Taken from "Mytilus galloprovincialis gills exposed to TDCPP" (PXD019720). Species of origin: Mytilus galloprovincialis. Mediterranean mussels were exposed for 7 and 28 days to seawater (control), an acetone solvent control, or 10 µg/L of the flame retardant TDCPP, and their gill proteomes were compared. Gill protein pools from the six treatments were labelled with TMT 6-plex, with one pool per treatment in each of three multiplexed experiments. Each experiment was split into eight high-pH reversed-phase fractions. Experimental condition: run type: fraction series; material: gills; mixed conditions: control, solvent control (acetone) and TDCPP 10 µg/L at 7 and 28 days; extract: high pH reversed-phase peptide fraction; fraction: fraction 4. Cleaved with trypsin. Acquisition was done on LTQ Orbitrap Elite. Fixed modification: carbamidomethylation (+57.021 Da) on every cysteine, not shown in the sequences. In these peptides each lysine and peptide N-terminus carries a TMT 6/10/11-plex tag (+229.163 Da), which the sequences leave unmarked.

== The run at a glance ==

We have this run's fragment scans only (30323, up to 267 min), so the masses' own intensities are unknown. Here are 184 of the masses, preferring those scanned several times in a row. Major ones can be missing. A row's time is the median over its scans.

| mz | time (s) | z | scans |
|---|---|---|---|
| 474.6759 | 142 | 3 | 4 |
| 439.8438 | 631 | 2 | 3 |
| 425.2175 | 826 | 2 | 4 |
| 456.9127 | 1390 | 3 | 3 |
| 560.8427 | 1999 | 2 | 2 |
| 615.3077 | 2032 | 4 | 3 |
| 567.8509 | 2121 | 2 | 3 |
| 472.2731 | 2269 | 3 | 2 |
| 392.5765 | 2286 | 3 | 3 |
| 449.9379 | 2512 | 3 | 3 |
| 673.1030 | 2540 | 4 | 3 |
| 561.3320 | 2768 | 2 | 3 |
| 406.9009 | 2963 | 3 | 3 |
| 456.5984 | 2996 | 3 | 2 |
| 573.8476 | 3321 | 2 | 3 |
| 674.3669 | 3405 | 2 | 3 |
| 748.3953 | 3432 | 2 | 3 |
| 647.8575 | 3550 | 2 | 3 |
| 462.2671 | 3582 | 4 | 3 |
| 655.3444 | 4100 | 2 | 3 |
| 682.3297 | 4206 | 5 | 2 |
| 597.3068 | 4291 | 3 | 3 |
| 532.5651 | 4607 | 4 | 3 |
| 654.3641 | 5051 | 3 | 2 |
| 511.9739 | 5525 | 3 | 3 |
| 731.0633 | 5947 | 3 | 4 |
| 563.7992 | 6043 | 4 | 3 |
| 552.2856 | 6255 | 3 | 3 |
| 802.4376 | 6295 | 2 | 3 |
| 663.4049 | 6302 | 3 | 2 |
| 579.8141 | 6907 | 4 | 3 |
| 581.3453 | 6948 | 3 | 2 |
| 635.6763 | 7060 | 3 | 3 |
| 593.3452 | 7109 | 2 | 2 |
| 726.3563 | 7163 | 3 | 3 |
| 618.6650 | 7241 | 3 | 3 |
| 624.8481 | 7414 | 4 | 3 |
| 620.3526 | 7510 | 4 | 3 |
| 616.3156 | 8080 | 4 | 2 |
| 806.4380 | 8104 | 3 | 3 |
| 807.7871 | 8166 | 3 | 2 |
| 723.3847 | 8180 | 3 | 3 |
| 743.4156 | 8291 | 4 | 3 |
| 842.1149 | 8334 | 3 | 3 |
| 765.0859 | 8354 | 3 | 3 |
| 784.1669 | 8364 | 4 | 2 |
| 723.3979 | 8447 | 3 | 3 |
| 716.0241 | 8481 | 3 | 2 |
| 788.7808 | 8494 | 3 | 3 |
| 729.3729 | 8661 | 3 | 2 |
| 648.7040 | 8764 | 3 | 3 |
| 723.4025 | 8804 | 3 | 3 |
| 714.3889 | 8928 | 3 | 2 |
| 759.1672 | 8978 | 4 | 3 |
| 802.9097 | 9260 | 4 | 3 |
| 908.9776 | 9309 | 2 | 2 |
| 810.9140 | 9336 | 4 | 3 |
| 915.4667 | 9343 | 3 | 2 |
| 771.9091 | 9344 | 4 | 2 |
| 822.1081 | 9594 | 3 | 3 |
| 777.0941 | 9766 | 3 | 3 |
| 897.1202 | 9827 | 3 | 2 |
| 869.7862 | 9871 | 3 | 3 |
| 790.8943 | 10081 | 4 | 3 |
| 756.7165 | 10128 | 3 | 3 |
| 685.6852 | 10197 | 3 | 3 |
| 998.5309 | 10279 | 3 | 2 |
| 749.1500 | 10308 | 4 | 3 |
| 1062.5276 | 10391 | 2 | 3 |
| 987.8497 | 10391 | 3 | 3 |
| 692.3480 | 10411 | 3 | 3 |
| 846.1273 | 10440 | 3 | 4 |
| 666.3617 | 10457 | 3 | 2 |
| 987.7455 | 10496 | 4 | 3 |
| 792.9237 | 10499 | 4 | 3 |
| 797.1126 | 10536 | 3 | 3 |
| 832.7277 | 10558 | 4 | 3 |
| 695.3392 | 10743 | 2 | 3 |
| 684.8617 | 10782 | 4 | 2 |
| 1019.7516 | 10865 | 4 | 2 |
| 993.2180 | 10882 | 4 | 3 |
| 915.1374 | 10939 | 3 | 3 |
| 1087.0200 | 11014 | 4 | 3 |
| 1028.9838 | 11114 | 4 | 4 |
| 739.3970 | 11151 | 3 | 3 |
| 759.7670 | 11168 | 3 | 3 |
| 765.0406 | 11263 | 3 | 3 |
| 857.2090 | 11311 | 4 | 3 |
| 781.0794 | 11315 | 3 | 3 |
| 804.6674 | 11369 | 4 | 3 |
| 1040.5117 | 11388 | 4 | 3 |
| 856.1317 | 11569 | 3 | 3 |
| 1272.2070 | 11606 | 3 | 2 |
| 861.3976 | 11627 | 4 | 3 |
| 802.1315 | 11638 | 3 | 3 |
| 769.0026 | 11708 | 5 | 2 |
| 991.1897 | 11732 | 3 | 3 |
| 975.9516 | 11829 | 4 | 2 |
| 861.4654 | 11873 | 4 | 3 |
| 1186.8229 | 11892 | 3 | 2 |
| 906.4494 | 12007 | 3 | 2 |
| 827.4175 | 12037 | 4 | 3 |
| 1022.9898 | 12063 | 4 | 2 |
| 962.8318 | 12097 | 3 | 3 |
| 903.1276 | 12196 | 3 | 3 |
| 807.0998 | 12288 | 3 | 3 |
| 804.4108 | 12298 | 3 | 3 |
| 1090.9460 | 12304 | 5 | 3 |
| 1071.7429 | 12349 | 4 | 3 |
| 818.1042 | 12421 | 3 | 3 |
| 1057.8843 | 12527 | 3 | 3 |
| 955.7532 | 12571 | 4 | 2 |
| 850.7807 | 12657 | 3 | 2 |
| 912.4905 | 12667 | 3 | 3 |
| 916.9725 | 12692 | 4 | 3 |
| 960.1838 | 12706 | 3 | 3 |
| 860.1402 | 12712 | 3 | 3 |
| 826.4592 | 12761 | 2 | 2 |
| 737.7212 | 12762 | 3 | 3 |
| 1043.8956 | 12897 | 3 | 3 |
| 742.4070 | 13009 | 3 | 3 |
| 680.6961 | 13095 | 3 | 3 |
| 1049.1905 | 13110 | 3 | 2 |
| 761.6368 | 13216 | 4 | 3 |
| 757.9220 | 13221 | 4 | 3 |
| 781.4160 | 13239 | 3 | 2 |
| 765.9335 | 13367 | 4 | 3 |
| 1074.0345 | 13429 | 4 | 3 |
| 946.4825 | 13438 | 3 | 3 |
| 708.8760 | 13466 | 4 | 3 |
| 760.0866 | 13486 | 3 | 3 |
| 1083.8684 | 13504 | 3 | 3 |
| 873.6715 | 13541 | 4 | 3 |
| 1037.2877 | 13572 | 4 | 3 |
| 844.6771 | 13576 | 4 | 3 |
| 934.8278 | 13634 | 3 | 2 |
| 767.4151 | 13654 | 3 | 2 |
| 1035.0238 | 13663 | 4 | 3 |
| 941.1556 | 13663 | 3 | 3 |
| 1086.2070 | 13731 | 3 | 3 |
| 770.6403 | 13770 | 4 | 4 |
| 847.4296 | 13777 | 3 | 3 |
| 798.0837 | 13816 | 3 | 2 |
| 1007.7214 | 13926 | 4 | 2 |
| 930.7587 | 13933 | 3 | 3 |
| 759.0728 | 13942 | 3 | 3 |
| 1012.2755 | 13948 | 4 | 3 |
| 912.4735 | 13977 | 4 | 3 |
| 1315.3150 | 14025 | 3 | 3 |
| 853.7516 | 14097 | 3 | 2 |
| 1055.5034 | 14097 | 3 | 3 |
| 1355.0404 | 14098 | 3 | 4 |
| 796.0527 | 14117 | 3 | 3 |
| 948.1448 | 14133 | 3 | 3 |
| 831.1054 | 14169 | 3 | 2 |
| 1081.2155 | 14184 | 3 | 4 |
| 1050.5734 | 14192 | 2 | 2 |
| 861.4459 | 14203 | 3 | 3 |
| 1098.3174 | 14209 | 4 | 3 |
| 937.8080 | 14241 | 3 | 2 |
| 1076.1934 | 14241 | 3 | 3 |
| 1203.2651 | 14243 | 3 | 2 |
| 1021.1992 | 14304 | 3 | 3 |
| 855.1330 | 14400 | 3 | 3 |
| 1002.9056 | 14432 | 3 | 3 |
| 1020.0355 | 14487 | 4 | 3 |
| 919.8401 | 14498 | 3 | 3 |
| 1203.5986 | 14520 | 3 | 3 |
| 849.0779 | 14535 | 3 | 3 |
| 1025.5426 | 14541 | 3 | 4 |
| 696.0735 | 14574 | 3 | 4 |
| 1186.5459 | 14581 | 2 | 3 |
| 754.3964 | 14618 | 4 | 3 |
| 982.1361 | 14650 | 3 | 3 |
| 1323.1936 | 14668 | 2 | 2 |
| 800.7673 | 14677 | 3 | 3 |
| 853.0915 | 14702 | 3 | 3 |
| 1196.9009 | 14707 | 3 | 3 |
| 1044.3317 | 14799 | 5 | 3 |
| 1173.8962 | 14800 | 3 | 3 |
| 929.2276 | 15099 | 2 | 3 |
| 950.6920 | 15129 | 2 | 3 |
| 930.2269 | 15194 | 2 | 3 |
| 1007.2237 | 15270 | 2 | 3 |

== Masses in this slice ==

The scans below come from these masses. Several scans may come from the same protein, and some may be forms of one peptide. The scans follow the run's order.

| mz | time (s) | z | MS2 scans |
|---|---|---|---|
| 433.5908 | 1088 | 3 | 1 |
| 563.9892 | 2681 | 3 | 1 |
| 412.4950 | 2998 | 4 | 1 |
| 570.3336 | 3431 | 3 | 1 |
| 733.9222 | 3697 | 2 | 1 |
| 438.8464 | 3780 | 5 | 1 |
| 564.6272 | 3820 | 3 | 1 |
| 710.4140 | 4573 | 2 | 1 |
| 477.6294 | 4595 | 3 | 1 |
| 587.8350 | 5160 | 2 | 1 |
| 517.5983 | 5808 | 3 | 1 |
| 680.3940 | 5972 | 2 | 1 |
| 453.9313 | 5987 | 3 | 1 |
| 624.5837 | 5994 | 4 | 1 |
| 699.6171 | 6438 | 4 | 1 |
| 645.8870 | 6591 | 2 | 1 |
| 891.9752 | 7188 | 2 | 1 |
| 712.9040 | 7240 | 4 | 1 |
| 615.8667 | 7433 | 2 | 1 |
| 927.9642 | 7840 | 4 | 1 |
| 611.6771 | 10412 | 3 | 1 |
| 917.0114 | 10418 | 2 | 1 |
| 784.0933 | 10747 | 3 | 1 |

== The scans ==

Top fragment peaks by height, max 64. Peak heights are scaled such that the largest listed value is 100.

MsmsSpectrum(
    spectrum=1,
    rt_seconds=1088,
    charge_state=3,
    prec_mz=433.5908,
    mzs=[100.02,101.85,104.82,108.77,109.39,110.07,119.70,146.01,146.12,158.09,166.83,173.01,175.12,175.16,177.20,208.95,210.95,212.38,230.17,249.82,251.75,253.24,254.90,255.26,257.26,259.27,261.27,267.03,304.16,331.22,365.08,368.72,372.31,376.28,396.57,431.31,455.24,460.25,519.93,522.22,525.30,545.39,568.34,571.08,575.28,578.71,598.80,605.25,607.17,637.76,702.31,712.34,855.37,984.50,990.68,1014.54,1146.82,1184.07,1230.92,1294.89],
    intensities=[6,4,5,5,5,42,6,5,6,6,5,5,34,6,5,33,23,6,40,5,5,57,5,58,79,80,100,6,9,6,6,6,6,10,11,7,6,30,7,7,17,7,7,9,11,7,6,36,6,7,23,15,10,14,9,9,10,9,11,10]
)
Peak annotations: y1+ 175.12; y2+ 304.16; y4+ 460.25; y5+ 575.28; y6+ 712.34; y1-NH3+ 158.09; H immonium 110.07; cleaved tag 230.17
ID: KHDGVER
Probability: 0.90
From: Spectrin alpha (MGAL_10B045158, A0A8B6D810)

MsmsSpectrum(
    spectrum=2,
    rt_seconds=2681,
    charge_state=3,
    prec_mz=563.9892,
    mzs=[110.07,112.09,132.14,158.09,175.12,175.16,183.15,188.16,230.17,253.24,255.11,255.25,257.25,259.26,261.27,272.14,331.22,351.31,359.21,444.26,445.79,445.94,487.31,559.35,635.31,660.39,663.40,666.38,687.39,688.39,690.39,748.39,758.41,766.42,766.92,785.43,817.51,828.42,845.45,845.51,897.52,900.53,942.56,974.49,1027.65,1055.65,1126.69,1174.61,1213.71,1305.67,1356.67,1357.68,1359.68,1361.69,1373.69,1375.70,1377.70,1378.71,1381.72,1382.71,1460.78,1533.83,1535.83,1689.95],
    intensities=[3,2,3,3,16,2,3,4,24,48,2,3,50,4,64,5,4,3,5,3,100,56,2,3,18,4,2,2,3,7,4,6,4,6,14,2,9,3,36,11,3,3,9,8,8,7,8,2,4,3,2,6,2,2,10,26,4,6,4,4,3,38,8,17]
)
Peak annotations: y1+ 175.12; y6+ 635.31; y7+ 748.39; y8+ 845.45; y9+ 974.49; y10++ 666.38; b1+ 359.21; b3+ 845.51; b4+ 942.56; b5+ 1055.65; b6+ 1126.69; b7+ 1213.71; y1-NH3+ 158.09; y2-NH3+ 272.14; y8-NH3+ 828.42; a1+ 331.22; a3+ 817.51; a5+ 1027.65; p+ 1689.95; R-NH3 immonium 112.09; cleaved tag 230.17
ID: EKEPIASSTNR
Probability: 0.99
From: Spectrin alpha (MGAL_10B045158, A0A8B6D810)

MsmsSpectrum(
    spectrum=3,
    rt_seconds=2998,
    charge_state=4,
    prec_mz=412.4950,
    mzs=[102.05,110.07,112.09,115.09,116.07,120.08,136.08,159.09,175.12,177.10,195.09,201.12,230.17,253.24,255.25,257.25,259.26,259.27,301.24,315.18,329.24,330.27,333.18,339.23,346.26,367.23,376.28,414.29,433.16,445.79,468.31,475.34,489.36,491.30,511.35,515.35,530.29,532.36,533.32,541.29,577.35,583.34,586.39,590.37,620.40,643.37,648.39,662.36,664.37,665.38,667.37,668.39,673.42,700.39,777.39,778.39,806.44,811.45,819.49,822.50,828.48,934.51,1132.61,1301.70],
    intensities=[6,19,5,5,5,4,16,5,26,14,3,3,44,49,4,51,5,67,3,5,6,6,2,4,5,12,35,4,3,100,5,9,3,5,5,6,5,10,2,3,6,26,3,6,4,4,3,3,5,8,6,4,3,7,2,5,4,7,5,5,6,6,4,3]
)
Peak annotations: y1+ 175.12; y5+ 819.49; y6+ 934.51; b1+ 329.24; b5+ 828.48; y2-NH3+ 515.35; y3-NH3+ 586.39; y4-NH3+ 673.42; y9-NH3+ 1301.70; b2-NH3+ 468.31; b3-NH3+ 583.34; b5-NH3+ 811.45; a1+ 301.24; E immonium 102.05; R-NH3 immonium 112.09; cleaved tag 230.17
ID: VRDLDESAKR
Probability: 0.90
From: Spectrin alpha (MGAL_10B045158, A0A8B6D810)

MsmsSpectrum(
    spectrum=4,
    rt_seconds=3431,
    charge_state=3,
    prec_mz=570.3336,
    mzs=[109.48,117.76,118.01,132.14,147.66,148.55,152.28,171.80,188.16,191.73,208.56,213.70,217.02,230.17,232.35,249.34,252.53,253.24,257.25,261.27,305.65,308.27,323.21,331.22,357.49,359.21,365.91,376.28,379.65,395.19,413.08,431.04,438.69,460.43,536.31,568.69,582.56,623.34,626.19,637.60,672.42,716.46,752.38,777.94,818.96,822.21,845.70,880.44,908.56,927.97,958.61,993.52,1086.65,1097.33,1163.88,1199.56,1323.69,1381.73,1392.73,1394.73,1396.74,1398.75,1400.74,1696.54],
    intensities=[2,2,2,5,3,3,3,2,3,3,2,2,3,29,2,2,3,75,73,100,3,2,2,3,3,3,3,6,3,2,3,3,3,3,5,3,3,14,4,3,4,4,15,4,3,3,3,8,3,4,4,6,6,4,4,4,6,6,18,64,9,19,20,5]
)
Peak annotations: y1+ 376.28; y2+ 536.31; y3+ 623.34; y4+ 752.38; y5+ 880.44; y6+ 993.52; b1+ 359.21; b2+ 716.46; b5+ 1086.65; a1+ 331.22; cleaved tag 230.17
ID: EKLQESCK
Probability: 0.90
From: Spectrin alpha (MGAL_10B045158, A0A8B6D810)

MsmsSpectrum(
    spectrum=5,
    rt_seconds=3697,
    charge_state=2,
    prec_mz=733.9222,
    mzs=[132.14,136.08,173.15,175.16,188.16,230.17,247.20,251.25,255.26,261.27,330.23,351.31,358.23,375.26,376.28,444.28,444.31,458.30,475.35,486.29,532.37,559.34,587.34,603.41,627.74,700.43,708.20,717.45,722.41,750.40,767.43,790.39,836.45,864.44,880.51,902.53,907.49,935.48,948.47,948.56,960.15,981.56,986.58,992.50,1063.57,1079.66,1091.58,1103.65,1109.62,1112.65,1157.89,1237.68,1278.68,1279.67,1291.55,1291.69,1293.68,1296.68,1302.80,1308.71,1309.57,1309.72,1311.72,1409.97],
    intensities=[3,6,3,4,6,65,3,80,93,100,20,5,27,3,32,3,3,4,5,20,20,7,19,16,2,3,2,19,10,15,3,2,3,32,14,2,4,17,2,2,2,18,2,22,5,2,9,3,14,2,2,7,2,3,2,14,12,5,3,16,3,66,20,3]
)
Peak annotations: y1+ 376.28; y2+ 475.35; y3+ 532.37; y4+ 603.41; y5+ 717.45; y6+ 880.51; y7+ 981.56; y8+ 1109.62; b1+ 358.23; b2+ 486.29; b3+ 587.34; b4+ 750.40; b5+ 864.44; b6+ 935.48; b7+ 992.50; a1+ 330.23; a2+ 458.30; a3+ 559.34; a4+ 722.41; a5+ 836.45; a6+ 907.49; Y immonium 136.08; cleaved tag 230.17
ID: QQTYNAGVK
Probability: 0.99
From: Spectrin alpha (MGAL_10B045158, A0A8B6D810)

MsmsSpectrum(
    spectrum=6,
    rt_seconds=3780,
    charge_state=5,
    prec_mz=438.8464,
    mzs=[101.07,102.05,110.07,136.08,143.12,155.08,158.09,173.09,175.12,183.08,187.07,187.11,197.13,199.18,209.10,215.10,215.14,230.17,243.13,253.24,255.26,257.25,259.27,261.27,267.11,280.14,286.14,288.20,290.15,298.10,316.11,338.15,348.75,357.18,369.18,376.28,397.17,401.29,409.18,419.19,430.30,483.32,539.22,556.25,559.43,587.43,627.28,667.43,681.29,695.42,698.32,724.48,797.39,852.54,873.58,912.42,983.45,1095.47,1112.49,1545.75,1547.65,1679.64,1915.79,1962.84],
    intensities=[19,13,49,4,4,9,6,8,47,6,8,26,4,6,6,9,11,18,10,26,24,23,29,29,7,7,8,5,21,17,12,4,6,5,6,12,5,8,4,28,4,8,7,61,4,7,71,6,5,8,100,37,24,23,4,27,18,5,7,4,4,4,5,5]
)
Peak annotations: y1+ 175.12; y2+ 290.15; y3+ 419.19; y4+ 556.25; y5+ 627.28; y6+ 698.32; y7+ 797.39; y8+ 912.42; y9+ 983.45; y10+ 1112.49; b1+ 587.43; b2+ 724.48; b3+ 852.54; b4++ 483.32; y1-NH3+ 158.09; y4-NH3+ 539.22; y6-NH3+ 681.29; y10-NH3+ 1095.47; a1+ 559.43; int AD 187.07; int DV-CO 187.11; int AH 209.10; int DV 215.10; int LE-CO 215.14; int LE 243.13; int HE 267.11; int AAH 280.14; int ADV 286.14; int EAD-H2O 298.10; int EAD 316.11; int AHE 338.15; int ADVA 357.18; int AAHE 409.18; Q immonium 101.07; E immonium 102.05; H immonium 110.07; cleaved tag 230.17
ID: KHQLLEADVAAHEDR
Probability: 0.99
From: Spectrin alpha (MGAL_10B045158, A0A8B6D810)

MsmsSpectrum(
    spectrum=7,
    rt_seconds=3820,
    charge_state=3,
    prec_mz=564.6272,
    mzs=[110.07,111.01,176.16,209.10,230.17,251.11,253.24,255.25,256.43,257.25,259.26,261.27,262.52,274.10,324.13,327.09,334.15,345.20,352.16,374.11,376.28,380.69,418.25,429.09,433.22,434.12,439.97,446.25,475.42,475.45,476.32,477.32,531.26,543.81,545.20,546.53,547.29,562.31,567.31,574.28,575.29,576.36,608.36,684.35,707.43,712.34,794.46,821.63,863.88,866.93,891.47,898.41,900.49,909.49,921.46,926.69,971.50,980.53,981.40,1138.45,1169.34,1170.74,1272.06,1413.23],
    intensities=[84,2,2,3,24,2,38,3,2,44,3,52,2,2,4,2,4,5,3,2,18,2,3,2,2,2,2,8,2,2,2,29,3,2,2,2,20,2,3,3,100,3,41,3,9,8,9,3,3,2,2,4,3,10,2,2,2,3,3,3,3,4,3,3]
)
Peak annotations: y1+ 376.28; y2+ 477.32; y3+ 608.36; y4+ 707.43; y5+ 794.46; y6+ 909.49; y7+ 980.53; b1+ 345.20; b2+ 446.25; b3+ 575.29; b4+ 712.34; b6+ 898.41; y6-H2O+ 891.47; a2+ 418.25; a3+ 547.29; a4+ 684.35; int HA 209.10; int ADS 274.10; int HAD 324.13; H immonium 110.07; cleaved tag 230.17
ID: DTEHADSVMTK
Probability: 0.99
From: Spectrin alpha (MGAL_10B045158, A0A8B6D810)

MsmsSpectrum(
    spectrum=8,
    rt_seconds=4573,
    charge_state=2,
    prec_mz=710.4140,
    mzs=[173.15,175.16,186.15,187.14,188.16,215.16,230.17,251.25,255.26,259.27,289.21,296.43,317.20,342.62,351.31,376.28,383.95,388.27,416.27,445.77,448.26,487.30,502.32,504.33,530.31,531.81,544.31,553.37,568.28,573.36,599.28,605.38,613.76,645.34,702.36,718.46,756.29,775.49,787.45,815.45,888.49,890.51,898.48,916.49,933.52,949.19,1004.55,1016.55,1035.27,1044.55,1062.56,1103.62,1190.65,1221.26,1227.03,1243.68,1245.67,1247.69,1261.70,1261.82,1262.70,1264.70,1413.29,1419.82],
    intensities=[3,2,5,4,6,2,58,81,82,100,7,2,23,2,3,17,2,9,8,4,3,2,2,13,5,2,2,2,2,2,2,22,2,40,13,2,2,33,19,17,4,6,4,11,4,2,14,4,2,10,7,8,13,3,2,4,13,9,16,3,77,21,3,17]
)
Peak annotations: y1+ 376.28; y2+ 504.33; y3+ 605.38; y4+ 718.46; y5+ 775.49; y6+ 890.51; y7+ 1004.55; y8+ 1103.62; b1+ 317.20; b2+ 416.27; b3+ 530.31; b4+ 645.34; b5+ 702.36; b6+ 815.45; b7+ 916.49; b8+ 1044.55; y2-NH3+ 487.30; b7-H2O+ 898.48; a1+ 289.21; a2+ 388.27; a3+ 502.32; a6+ 787.45; a7+ 888.49; p+ 1419.82; cleaved tag 230.17
ID: SVNDGLTQK
Probability: 0.99
From: Uncharacterized protein (MGAL_10B001404, A0A8B6CXQ1)

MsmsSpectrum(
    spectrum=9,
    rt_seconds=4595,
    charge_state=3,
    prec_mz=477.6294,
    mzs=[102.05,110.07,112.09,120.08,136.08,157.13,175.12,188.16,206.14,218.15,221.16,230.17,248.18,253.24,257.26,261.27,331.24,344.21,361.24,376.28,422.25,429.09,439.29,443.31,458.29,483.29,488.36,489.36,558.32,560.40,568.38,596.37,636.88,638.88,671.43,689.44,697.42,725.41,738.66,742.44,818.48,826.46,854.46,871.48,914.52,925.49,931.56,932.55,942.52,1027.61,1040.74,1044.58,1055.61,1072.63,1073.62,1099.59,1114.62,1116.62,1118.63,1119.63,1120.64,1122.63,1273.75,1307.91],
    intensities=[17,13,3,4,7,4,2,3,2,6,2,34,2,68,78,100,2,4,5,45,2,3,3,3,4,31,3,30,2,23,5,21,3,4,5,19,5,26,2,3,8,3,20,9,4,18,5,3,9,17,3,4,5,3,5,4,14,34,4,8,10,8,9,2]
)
Peak annotations: y1+ 376.28; y2+ 489.36; y3+ 560.40; y4+ 689.44; y5+ 818.48; y6+ 931.56; b1+ 344.21; b4+ 742.44; b5+ 871.48; b6+ 942.52; b7+ 1055.61; y4-H2O+ 671.43; b2-NH3+ 483.29; b3-NH3+ 596.37; b4-NH3+ 725.41; b5-NH3+ 854.46; b6-NH3+ 925.49; a6+ 914.52; a7+ 1027.61; E immonium 102.05; R-NH3 immonium 112.09; cleaved tag 230.17
ID: NRLEEALK
Probability: 0.99
From: Spectrin alpha (MGAL_10B045158, A0A8B6D810)

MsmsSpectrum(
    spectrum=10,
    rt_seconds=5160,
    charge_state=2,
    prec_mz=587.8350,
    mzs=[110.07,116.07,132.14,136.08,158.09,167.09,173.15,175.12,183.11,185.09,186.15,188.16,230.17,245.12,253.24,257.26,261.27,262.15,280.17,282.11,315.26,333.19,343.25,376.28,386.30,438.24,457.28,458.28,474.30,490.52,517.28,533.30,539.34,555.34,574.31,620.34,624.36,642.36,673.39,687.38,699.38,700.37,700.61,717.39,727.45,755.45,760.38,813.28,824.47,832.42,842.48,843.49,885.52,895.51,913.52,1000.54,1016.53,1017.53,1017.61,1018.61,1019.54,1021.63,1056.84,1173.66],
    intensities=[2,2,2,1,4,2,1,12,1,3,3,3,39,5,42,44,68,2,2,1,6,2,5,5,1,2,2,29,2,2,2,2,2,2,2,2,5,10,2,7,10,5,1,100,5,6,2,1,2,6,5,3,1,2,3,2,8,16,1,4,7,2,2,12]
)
Peak annotations: y1+ 175.12; y2+ 262.15; y3+ 333.19; y5+ 533.30; y6+ 620.34; y7+ 717.39; y8+ 832.42; b1+ 343.25; b2+ 458.28; b3+ 555.34; b4+ 642.36; b5+ 755.45; b6+ 842.48; b7+ 913.52; b8+ 1000.54; y1-NH3+ 158.09; y2-NH3+ 245.12; y7-H2O+ 699.38; y7-NH3+ 700.37; b4-H2O+ 624.36; b6-H2O+ 824.47; b7-H2O+ 895.51; a1+ 315.26; a5+ 727.45; a7+ 885.52; int PS 185.09; cleaved tag 230.17
ID: LDPSLSASR
Probability: 0.99
From: Spectrin alpha (MGAL_10B045158, A0A8B6D810)

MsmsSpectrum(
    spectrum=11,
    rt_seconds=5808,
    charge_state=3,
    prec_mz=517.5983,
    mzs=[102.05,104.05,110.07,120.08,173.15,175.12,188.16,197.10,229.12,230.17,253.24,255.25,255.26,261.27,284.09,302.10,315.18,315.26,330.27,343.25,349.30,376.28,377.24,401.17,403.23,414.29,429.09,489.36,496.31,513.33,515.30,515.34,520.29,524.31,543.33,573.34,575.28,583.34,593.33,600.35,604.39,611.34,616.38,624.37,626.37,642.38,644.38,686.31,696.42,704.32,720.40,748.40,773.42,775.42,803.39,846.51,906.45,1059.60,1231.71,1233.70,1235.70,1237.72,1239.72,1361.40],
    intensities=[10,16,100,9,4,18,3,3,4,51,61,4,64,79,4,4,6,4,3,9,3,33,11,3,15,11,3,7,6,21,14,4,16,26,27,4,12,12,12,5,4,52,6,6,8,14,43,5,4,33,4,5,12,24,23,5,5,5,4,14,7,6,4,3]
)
Peak annotations: y1+ 175.12; y3+ 403.23; y5+ 575.28; y6+ 704.32; y7+ 803.39; b1+ 377.24; b2+ 524.31; b3+ 611.34; b4+ 748.40; y6-H2O+ 686.31; b3-H2O+ 593.33; a2+ 496.31; a3+ 583.34; a4+ 720.40; int EGD-H2O 284.09; int EGD 302.10; int VEGD 401.17; E immonium 102.05; H immonium 110.07; F immonium 120.08; cleaved tag 230.17
ID: FFSHVEGDVER
Probability: 0.99
From: G kinase-anchoring protein 1 (MGAL_10B071529, A0A8B6EW60)

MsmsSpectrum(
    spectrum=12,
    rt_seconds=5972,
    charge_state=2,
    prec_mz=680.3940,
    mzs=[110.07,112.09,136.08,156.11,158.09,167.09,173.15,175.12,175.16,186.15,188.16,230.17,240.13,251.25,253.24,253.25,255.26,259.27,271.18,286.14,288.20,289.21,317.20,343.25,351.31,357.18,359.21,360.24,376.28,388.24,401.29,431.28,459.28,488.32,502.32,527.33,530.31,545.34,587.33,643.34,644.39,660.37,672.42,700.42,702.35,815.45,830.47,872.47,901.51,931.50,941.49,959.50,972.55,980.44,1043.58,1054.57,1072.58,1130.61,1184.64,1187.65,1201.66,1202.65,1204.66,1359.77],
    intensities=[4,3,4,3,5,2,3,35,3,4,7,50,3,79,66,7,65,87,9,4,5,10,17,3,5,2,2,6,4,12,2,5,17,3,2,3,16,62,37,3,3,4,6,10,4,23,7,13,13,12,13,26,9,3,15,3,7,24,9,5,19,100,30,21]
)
Peak annotations: y1+ 175.12; y2+ 288.20; y3+ 401.29; y4+ 488.32; y5+ 545.34; y6+ 660.37; y8+ 830.47; y9+ 901.51; y10+ 972.55; y11+ 1043.58; b1+ 317.20; b2+ 388.24; b3+ 459.28; b4+ 530.31; b5+ 587.33; b6+ 700.42; b7+ 815.45; b8+ 872.47; b9+ 959.50; b10+ 1072.58; y1-NH3+ 158.09; y2-NH3+ 271.18; y5-H2O+ 527.33; y6-NH3+ 643.34; b9-H2O+ 941.49; b10-H2O+ 1054.57; a1+ 289.21; a2+ 360.24; a3+ 431.28; a4+ 502.32; a6+ 672.42; a9+ 931.50; p+ 1359.77; int GID 286.14; int AGID 357.18; R-NH3 immonium 112.09; cleaved tag 230.17
ID: SAAAGIDGSIIR
Probability: 0.99
From: Uncharacterized protein (MGAL_10B001404, A0A8B6CXQ1)

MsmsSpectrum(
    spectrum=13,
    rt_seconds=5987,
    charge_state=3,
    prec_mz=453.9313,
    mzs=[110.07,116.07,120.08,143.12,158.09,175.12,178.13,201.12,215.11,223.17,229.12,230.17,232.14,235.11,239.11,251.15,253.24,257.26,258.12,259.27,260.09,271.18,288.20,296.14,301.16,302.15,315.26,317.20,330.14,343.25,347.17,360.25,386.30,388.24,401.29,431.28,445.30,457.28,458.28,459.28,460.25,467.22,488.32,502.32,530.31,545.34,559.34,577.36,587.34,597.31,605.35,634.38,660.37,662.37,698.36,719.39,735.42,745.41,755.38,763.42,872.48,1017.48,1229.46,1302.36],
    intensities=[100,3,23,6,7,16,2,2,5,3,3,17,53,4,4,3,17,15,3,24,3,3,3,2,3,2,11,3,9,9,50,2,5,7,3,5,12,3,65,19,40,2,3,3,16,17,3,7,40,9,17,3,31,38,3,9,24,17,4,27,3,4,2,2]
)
Same neutral mass as scan 12, at another charge and at about the same time. Recurring here: scan 12's b5+, b8+, y1+, y2+, y3+, y4+, y5+ and y6+.
Peak annotations: y1+ 175.12; y2+ 288.20; y3+ 401.29; y4+ 488.32; y5+ 545.34; y6+ 660.37; b1+ 317.20; b2+ 388.24; b3+ 459.28; b4+ 530.31; b5+ 587.34; b8+ 872.48; y1-NH3+ 158.09; y2-NH3+ 271.18; a2+ 360.25; a3+ 431.28; a4+ 502.32; a5+ 559.34; int DGS 260.09; cleaved tag 230.17
ID: SAAAGIDGSIIR
Probability: 0.99
From: Uncharacterized protein (MGAL_10B001404, A0A8B6CXQ1)

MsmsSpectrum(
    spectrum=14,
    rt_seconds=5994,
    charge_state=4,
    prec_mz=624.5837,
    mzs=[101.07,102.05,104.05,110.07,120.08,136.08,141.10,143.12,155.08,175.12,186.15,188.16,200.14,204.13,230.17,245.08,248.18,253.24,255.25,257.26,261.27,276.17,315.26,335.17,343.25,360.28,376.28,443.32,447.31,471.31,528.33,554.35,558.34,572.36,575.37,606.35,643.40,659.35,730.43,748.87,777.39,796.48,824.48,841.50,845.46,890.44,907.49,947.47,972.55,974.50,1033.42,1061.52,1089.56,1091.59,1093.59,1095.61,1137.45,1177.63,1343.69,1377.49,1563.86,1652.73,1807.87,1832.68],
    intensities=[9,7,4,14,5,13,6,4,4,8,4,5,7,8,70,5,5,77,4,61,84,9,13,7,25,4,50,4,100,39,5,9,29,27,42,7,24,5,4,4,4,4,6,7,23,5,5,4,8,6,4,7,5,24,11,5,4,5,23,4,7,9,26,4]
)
Peak annotations: y1+ 376.28; y2+ 447.31; y3+ 575.37; b1+ 343.25; b2+ 471.31; b3+ 572.36; b4+ 643.40; b5+ 730.43; b6+ 845.46; b7+ 974.50; b8+ 1061.52; b14+ 1807.87; y3-NH3+ 558.34; b3-H2O+ 554.35; a1+ 315.26; a2+ 443.32; int DE 245.08; Q immonium 101.07; E immonium 102.05; Y immonium 136.08; cleaved tag 230.17
ID: LQTASDESYRDPTNLQAK
Probability: 0.99
From: Spectrin alpha (MGAL_10B045158, A0A8B6D810)

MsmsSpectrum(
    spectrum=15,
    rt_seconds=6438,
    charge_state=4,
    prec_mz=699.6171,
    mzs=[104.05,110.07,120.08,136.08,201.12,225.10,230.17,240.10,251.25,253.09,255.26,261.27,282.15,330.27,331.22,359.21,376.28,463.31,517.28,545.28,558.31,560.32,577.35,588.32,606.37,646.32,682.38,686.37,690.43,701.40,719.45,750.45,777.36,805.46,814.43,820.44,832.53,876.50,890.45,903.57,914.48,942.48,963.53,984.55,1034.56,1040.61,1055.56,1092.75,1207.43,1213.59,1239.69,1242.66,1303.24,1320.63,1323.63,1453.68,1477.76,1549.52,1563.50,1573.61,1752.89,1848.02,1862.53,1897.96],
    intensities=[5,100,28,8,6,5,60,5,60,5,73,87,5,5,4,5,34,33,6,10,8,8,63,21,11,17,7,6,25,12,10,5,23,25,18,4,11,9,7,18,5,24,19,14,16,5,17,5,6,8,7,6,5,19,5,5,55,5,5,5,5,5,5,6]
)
Peak annotations: y1+ 376.28; y2+ 463.31; y3+ 577.35; y4+ 690.43; y5+ 805.46; y6+ 876.50; y7+ 963.53; y8+ 1034.56; b1+ 359.21; b3+ 545.28; b4+ 646.32; b5+ 777.36; b6+ 890.45; b9+ 1477.76; y3-NH3+ 560.32; a1+ 331.22; a3+ 517.28; int DH-CO 225.10; int DH 253.09; int KDD 588.32; int IKDD 701.40; M immonium 104.05; H immonium 110.07; F immonium 120.08; cleaved tag 230.17
ID: EGETMIKDDHFASADINSK
Probability: 0.99
From: Spectrin alpha (MGAL_10B045158, A0A8B6D810)
Further peaks fit a co-eluting peptide: EAQQQQLHALITEK, charge 3, m/z 699.07; its peaks: b3+ 558.31; y3+ 606.37; b4+ 686.37; y4+ 719.45; b5+ 814.43; y5+ 832.53; y6+ 903.57; b6+ 942.48; b7+ 1055.56

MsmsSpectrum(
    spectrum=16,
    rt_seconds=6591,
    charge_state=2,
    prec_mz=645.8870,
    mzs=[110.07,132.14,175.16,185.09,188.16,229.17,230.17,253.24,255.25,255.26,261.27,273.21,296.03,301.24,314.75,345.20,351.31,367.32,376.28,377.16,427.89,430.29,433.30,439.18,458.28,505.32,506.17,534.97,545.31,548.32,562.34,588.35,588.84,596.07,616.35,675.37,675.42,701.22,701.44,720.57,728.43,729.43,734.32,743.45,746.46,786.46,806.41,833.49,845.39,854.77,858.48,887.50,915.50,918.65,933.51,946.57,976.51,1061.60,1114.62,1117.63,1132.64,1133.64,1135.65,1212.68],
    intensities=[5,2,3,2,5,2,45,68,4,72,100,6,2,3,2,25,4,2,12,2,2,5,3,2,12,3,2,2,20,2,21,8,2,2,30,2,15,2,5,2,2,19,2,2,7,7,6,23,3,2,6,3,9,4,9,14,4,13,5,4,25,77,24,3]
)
Peak annotations: y1+ 376.28; y2+ 505.32; y3+ 562.34; y4+ 675.42; y5+ 746.46; y6+ 833.49; y7+ 946.57; b1+ 345.20; b2+ 458.28; b3+ 545.31; b4+ 616.35; b5+ 729.43; b6+ 786.46; b7+ 915.50; a2+ 430.29; a4+ 588.35; a5+ 701.44; a7+ 887.50; cleaved tag 230.17
ID: DLSALGEK
Probability: 0.99
From: Spectrin alpha (MGAL_10B045158, A0A8B6D810)

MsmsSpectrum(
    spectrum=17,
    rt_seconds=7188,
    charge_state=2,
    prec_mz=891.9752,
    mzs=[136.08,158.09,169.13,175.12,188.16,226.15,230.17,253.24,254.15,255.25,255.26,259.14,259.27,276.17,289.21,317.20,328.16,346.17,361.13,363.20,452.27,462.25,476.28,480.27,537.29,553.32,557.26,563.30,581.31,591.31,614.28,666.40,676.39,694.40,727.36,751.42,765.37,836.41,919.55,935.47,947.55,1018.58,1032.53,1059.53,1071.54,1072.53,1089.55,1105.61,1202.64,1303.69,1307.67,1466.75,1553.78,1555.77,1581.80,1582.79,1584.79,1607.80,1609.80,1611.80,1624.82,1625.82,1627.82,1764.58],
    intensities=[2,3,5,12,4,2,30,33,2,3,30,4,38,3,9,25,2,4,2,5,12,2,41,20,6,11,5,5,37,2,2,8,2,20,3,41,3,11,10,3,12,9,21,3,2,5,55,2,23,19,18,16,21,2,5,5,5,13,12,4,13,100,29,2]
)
Peak annotations: y1+ 175.12; y2+ 276.17; y3+ 363.20; y4+ 476.28; y5+ 591.31; y7+ 765.37; y8+ 836.41; y9+ 935.47; y10+ 1032.53; y11+ 1089.55; y12+ 1202.64; y13+ 1303.69; y14+ 1466.75; b1+ 317.20; b2+ 480.27; b3+ 581.31; b4+ 694.40; b5+ 751.42; b7+ 947.55; b8+ 1018.58; b9+ 1105.61; b11+ 1307.67; y1-NH3+ 158.09; y2-NH3+ 259.14; y3-NH3+ 346.17; y11-H2O+ 1071.54; y11-NH3+ 1072.53; b2-H2O+ 462.25; b3-H2O+ 563.30; b4-H2O+ 676.39; a1+ 289.21; a2+ 452.27; a3+ 553.32; a4+ 666.40; a7+ 919.55; int GPV 254.15; int ASSD 361.13; int PVASSD 557.26; Y immonium 136.08; cleaved tag 230.17
ID: SYTLGPVASSDLSTR
Probability: 0.99
From: Uncharacterized protein (MGAL_10B001404, A0A8B6CXQ1)

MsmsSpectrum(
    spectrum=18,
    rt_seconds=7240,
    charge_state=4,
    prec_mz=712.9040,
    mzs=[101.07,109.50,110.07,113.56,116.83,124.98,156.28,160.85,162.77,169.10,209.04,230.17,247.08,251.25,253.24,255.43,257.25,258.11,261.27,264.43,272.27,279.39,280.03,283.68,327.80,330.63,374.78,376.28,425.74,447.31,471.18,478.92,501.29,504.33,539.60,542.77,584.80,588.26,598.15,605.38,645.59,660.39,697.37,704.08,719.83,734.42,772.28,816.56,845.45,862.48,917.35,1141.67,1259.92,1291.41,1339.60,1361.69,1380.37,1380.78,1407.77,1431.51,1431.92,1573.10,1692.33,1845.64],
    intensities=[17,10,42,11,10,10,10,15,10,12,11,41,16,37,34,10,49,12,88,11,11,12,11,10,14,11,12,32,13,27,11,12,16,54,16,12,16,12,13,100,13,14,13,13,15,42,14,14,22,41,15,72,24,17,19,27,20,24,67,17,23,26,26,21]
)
Peak annotations: y1+ 376.28; y2+ 447.31; y3+ 504.33; y4+ 605.38; y5+ 734.42; y6+ 862.48; b8+ 1141.67; b10+ 1407.77; y6-NH3+ 845.45; Q immonium 101.07; H immonium 110.07; cleaved tag 230.17
ID: RLEAELVTHEPAIQAVQETGAK
Probability: 0.90
From: Spectrin alpha (MGAL_10B045158, A0A8B6D810)

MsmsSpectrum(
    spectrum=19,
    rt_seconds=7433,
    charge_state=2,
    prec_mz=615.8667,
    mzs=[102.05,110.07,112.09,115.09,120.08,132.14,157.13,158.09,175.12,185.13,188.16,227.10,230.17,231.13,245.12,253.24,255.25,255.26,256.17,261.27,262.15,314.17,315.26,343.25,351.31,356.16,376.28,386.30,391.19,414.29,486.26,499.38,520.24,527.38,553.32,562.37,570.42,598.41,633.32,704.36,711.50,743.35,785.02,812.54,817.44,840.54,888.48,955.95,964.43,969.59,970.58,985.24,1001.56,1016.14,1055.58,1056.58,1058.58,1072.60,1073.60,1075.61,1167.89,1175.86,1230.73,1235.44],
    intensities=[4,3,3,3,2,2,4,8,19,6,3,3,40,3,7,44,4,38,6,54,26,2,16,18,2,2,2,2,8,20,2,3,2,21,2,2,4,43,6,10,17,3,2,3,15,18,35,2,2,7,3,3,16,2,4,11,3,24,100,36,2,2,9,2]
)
Peak annotations: y1+ 175.12; y2+ 262.15; y3+ 391.19; y4+ 520.24; y5+ 633.32; y6+ 704.36; y7+ 817.44; y8+ 888.48; b1+ 343.25; b2+ 414.29; b3+ 527.38; b4+ 598.41; b5+ 711.50; b6+ 840.54; b7+ 969.59; y1-NH3+ 158.09; y2-NH3+ 245.12; a1+ 315.26; a2+ 386.30; a3+ 499.38; a4+ 570.42; a6+ 812.54; p+ 1230.73; int ALA 256.17; int ALE 314.17; E immonium 102.05; R-NH3 immonium 112.09; cleaved tag 230.17
ID: LALALEESR
Probability: 0.99
From: Epsin (MGAL_10B004410, A0A8B6GBS8)

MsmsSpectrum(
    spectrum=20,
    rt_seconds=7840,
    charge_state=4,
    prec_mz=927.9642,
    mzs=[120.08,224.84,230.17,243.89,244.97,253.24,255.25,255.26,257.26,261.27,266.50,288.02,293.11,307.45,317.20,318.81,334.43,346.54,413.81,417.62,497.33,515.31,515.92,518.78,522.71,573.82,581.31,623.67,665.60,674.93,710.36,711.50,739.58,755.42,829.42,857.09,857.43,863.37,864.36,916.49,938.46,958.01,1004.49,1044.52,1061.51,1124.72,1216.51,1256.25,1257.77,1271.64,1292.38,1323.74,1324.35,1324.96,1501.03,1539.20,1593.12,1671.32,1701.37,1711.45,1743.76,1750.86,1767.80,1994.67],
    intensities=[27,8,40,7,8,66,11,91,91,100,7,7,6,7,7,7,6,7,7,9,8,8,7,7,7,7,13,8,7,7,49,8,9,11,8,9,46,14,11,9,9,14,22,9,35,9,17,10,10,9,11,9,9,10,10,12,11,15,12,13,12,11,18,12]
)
Peak annotations: y4+ 755.42; b1+ 317.20; b3+ 581.31; b4+ 710.36; b5+ 857.43; b6+ 1004.49; b7+ 1061.51; F immonium 120.08; cleaved tag 230.17
ID: STYEFFGPNTDYDDKDNKEYQ(deam)SK
Probability: 0.40
Other contenders: STYEFFGPN(deam)TDYDDKDNKEYQSK (0.10); STYEFFGPNTDYDDKDN(deam)KEYQSK (0.05)
From: BTB/POZ domain-containing protein 8 (MGAL_10B014143, A0A8B6EPL8), if the peptide is right

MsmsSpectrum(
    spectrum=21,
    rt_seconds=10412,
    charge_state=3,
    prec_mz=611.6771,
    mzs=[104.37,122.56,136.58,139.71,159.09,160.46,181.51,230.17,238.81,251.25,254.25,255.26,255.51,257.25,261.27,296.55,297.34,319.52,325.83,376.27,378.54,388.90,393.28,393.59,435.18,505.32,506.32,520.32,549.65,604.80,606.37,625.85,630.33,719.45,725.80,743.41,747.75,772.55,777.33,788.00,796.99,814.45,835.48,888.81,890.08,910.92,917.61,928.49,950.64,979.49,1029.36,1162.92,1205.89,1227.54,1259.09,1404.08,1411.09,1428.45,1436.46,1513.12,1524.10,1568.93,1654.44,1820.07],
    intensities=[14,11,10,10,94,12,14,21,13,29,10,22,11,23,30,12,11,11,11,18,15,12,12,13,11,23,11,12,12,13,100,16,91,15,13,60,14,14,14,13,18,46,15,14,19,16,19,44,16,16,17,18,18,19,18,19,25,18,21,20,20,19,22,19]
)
Peak annotations: y1+ 376.27; y2+ 505.32; y3+ 606.37; y4+ 719.45; b4+ 630.33; b5+ 743.41; b6+ 814.45; b7+ 928.49; W immonium 159.09; cleaved tag 230.17
ID: EAAELANWITEK
Probability: 0.99
From: Spectrin alpha (MGAL_10B045158, A0A8B6D810)

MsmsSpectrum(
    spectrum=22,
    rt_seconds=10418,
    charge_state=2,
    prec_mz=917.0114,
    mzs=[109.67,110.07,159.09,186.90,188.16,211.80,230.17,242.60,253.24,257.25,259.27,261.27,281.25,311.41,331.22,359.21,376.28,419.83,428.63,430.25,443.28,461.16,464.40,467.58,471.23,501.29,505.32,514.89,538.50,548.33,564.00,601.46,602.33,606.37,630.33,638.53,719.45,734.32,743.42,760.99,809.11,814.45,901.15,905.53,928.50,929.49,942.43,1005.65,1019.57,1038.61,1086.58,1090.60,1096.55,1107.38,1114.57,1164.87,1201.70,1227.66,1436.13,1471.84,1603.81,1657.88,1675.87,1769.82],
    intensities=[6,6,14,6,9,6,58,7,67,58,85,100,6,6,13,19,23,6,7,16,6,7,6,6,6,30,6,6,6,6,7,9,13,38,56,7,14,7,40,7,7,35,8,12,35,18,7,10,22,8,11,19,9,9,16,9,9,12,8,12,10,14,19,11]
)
The same neutral mass as scan 21, in a different charge state and at about the same time. Shared peaks include scan 21's b4+, b5+, b6+, b7+, y1+, y2+, y3+ and y4+.
Peak annotations: y1+ 376.28; y2+ 505.32; y3+ 606.37; y4+ 719.45; y5+ 905.53; y6+ 1019.57; y7+ 1090.60; b1+ 359.21; b2+ 430.25; b3+ 501.29; b4+ 630.33; b5+ 743.42; b6+ 814.45; b7+ 928.50; b8+ 1114.57; b9+ 1227.66; b8-H2O+ 1096.55; a1+ 331.22; a4+ 602.33; a8+ 1086.58; W immonium 159.09; cleaved tag 230.17
ID: EAAELANWITEK
Probability: 0.99
From: Spectrin alpha (MGAL_10B045158, A0A8B6D810)

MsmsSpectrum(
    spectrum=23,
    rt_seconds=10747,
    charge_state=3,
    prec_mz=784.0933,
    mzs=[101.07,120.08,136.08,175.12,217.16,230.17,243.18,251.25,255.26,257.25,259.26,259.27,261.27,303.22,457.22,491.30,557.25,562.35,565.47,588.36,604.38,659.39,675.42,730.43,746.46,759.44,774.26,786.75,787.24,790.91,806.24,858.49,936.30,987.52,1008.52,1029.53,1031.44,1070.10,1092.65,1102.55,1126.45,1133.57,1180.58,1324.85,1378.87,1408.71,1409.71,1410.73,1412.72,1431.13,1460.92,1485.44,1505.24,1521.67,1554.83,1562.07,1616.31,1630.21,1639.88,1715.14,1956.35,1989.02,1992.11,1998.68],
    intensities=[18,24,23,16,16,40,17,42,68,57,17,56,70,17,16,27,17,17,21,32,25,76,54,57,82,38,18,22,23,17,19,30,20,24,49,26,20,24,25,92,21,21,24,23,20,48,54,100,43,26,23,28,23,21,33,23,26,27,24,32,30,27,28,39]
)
Peak annotations: y2+ 491.30; y3+ 604.38; y4+ 675.42; y5+ 746.46; b4+ 588.36; b5+ 659.39; b6+ 730.43; b7+ 858.49; b8+ 987.52; b9+ 1102.55; Q immonium 101.07; F immonium 120.08; cleaved tag 230.17
ID: ASLSAAQEDFNQLAALDK
Probability: 0.99
From: Spectrin alpha (MGAL_10B045158, A0A8B6D810)

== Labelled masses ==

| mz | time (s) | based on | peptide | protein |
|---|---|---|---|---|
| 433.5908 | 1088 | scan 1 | KHDGVER | Spectrin alpha (A0A8B6D810) |
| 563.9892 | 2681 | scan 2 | EKEPIASSTNR | Spectrin alpha (A0A8B6D810) |
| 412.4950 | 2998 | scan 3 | VRDLDESAKR | Spectrin alpha (A0A8B6D810) |
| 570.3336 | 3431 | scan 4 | EKLQESCK | Spectrin alpha (A0A8B6D810) |
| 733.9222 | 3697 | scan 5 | QQTYNAGVK | Spectrin alpha (A0A8B6D810) |
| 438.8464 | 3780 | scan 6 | KHQLLEADVAAHEDR | Spectrin alpha (A0A8B6D810) |
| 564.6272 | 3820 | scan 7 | DTEHADSVMTK | Spectrin alpha (A0A8B6D810) |
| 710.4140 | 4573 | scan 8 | SVNDGLTQK | Uncharacterized protein (A0A8B6CXQ1) |
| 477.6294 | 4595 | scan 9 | NRLEEALK | Spectrin alpha (A0A8B6D810) |
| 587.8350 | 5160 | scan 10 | LDPSLSASR | Spectrin alpha (A0A8B6D810) |
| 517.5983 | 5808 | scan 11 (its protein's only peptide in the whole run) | FFSHVEGDVER | G kinase-anchoring protein 1 (A0A8B6EW60) (rests on one peptide) |
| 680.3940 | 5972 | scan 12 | SAAAGIDGSIIR | Uncharacterized protein (A0A8B6CXQ1) |
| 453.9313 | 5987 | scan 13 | SAAAGIDGSIIR | Uncharacterized protein (A0A8B6CXQ1) |
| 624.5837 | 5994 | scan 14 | LQTASDESYRDPTNLQAK | Spectrin alpha (A0A8B6D810) |
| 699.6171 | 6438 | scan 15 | EGETMIKDDHFASADINSK | Spectrin alpha (A0A8B6D810) |
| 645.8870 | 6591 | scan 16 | DLSALGEK | Spectrin alpha (A0A8B6D810) |
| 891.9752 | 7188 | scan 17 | SYTLGPVASSDLSTR | Uncharacterized protein (A0A8B6CXQ1) |
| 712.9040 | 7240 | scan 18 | RLEAELVTHEPAIQAVQETGAK | Spectrin alpha (A0A8B6D810) |
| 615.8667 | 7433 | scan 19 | LALALEESR | Epsin (A0A8B6GBS8) |
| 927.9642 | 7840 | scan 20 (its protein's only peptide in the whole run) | STYEFFGPNTDYDDKDNKEYQ(deam)SK (only a guess) | BTB/POZ domain-containing protein 8 (A0A8B6EPL8), if the peptide is right (rests on one peptide) |
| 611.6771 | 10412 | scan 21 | EAAELANWITEK | Spectrin alpha (A0A8B6D810) |
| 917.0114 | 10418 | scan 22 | EAAELANWITEK | Spectrin alpha (A0A8B6D810) |
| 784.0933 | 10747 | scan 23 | ASLSAAQEDFNQLAALDK | Spectrin alpha (A0A8B6D810) |

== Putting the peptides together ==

- Scans 1, 2, 3, 4, 5, 6, 7, 9, 10, 14, 15, 16, 18, 21, 22 and 23: 15 peptides of Spectrin alpha (MGAL_10B045158, A0A8B6D810). These scans cover residues 67-84, 299-305, 478-488, 787-794, 811-821, 855-873, 1039-1047, 1079-1086, 1093-1104, 1240-1257, 1617-1625, 1656-1670, 1765-1786 and 2095-2112 of its 2423 residues.
- Scans 8, 12, 13 and 17: 3 peptides of Uncharacterized protein (MGAL_10B001404, A0A8B6CXQ1). These scans cover residues 155-163, 200-214 and 275-286 of its 302 residues.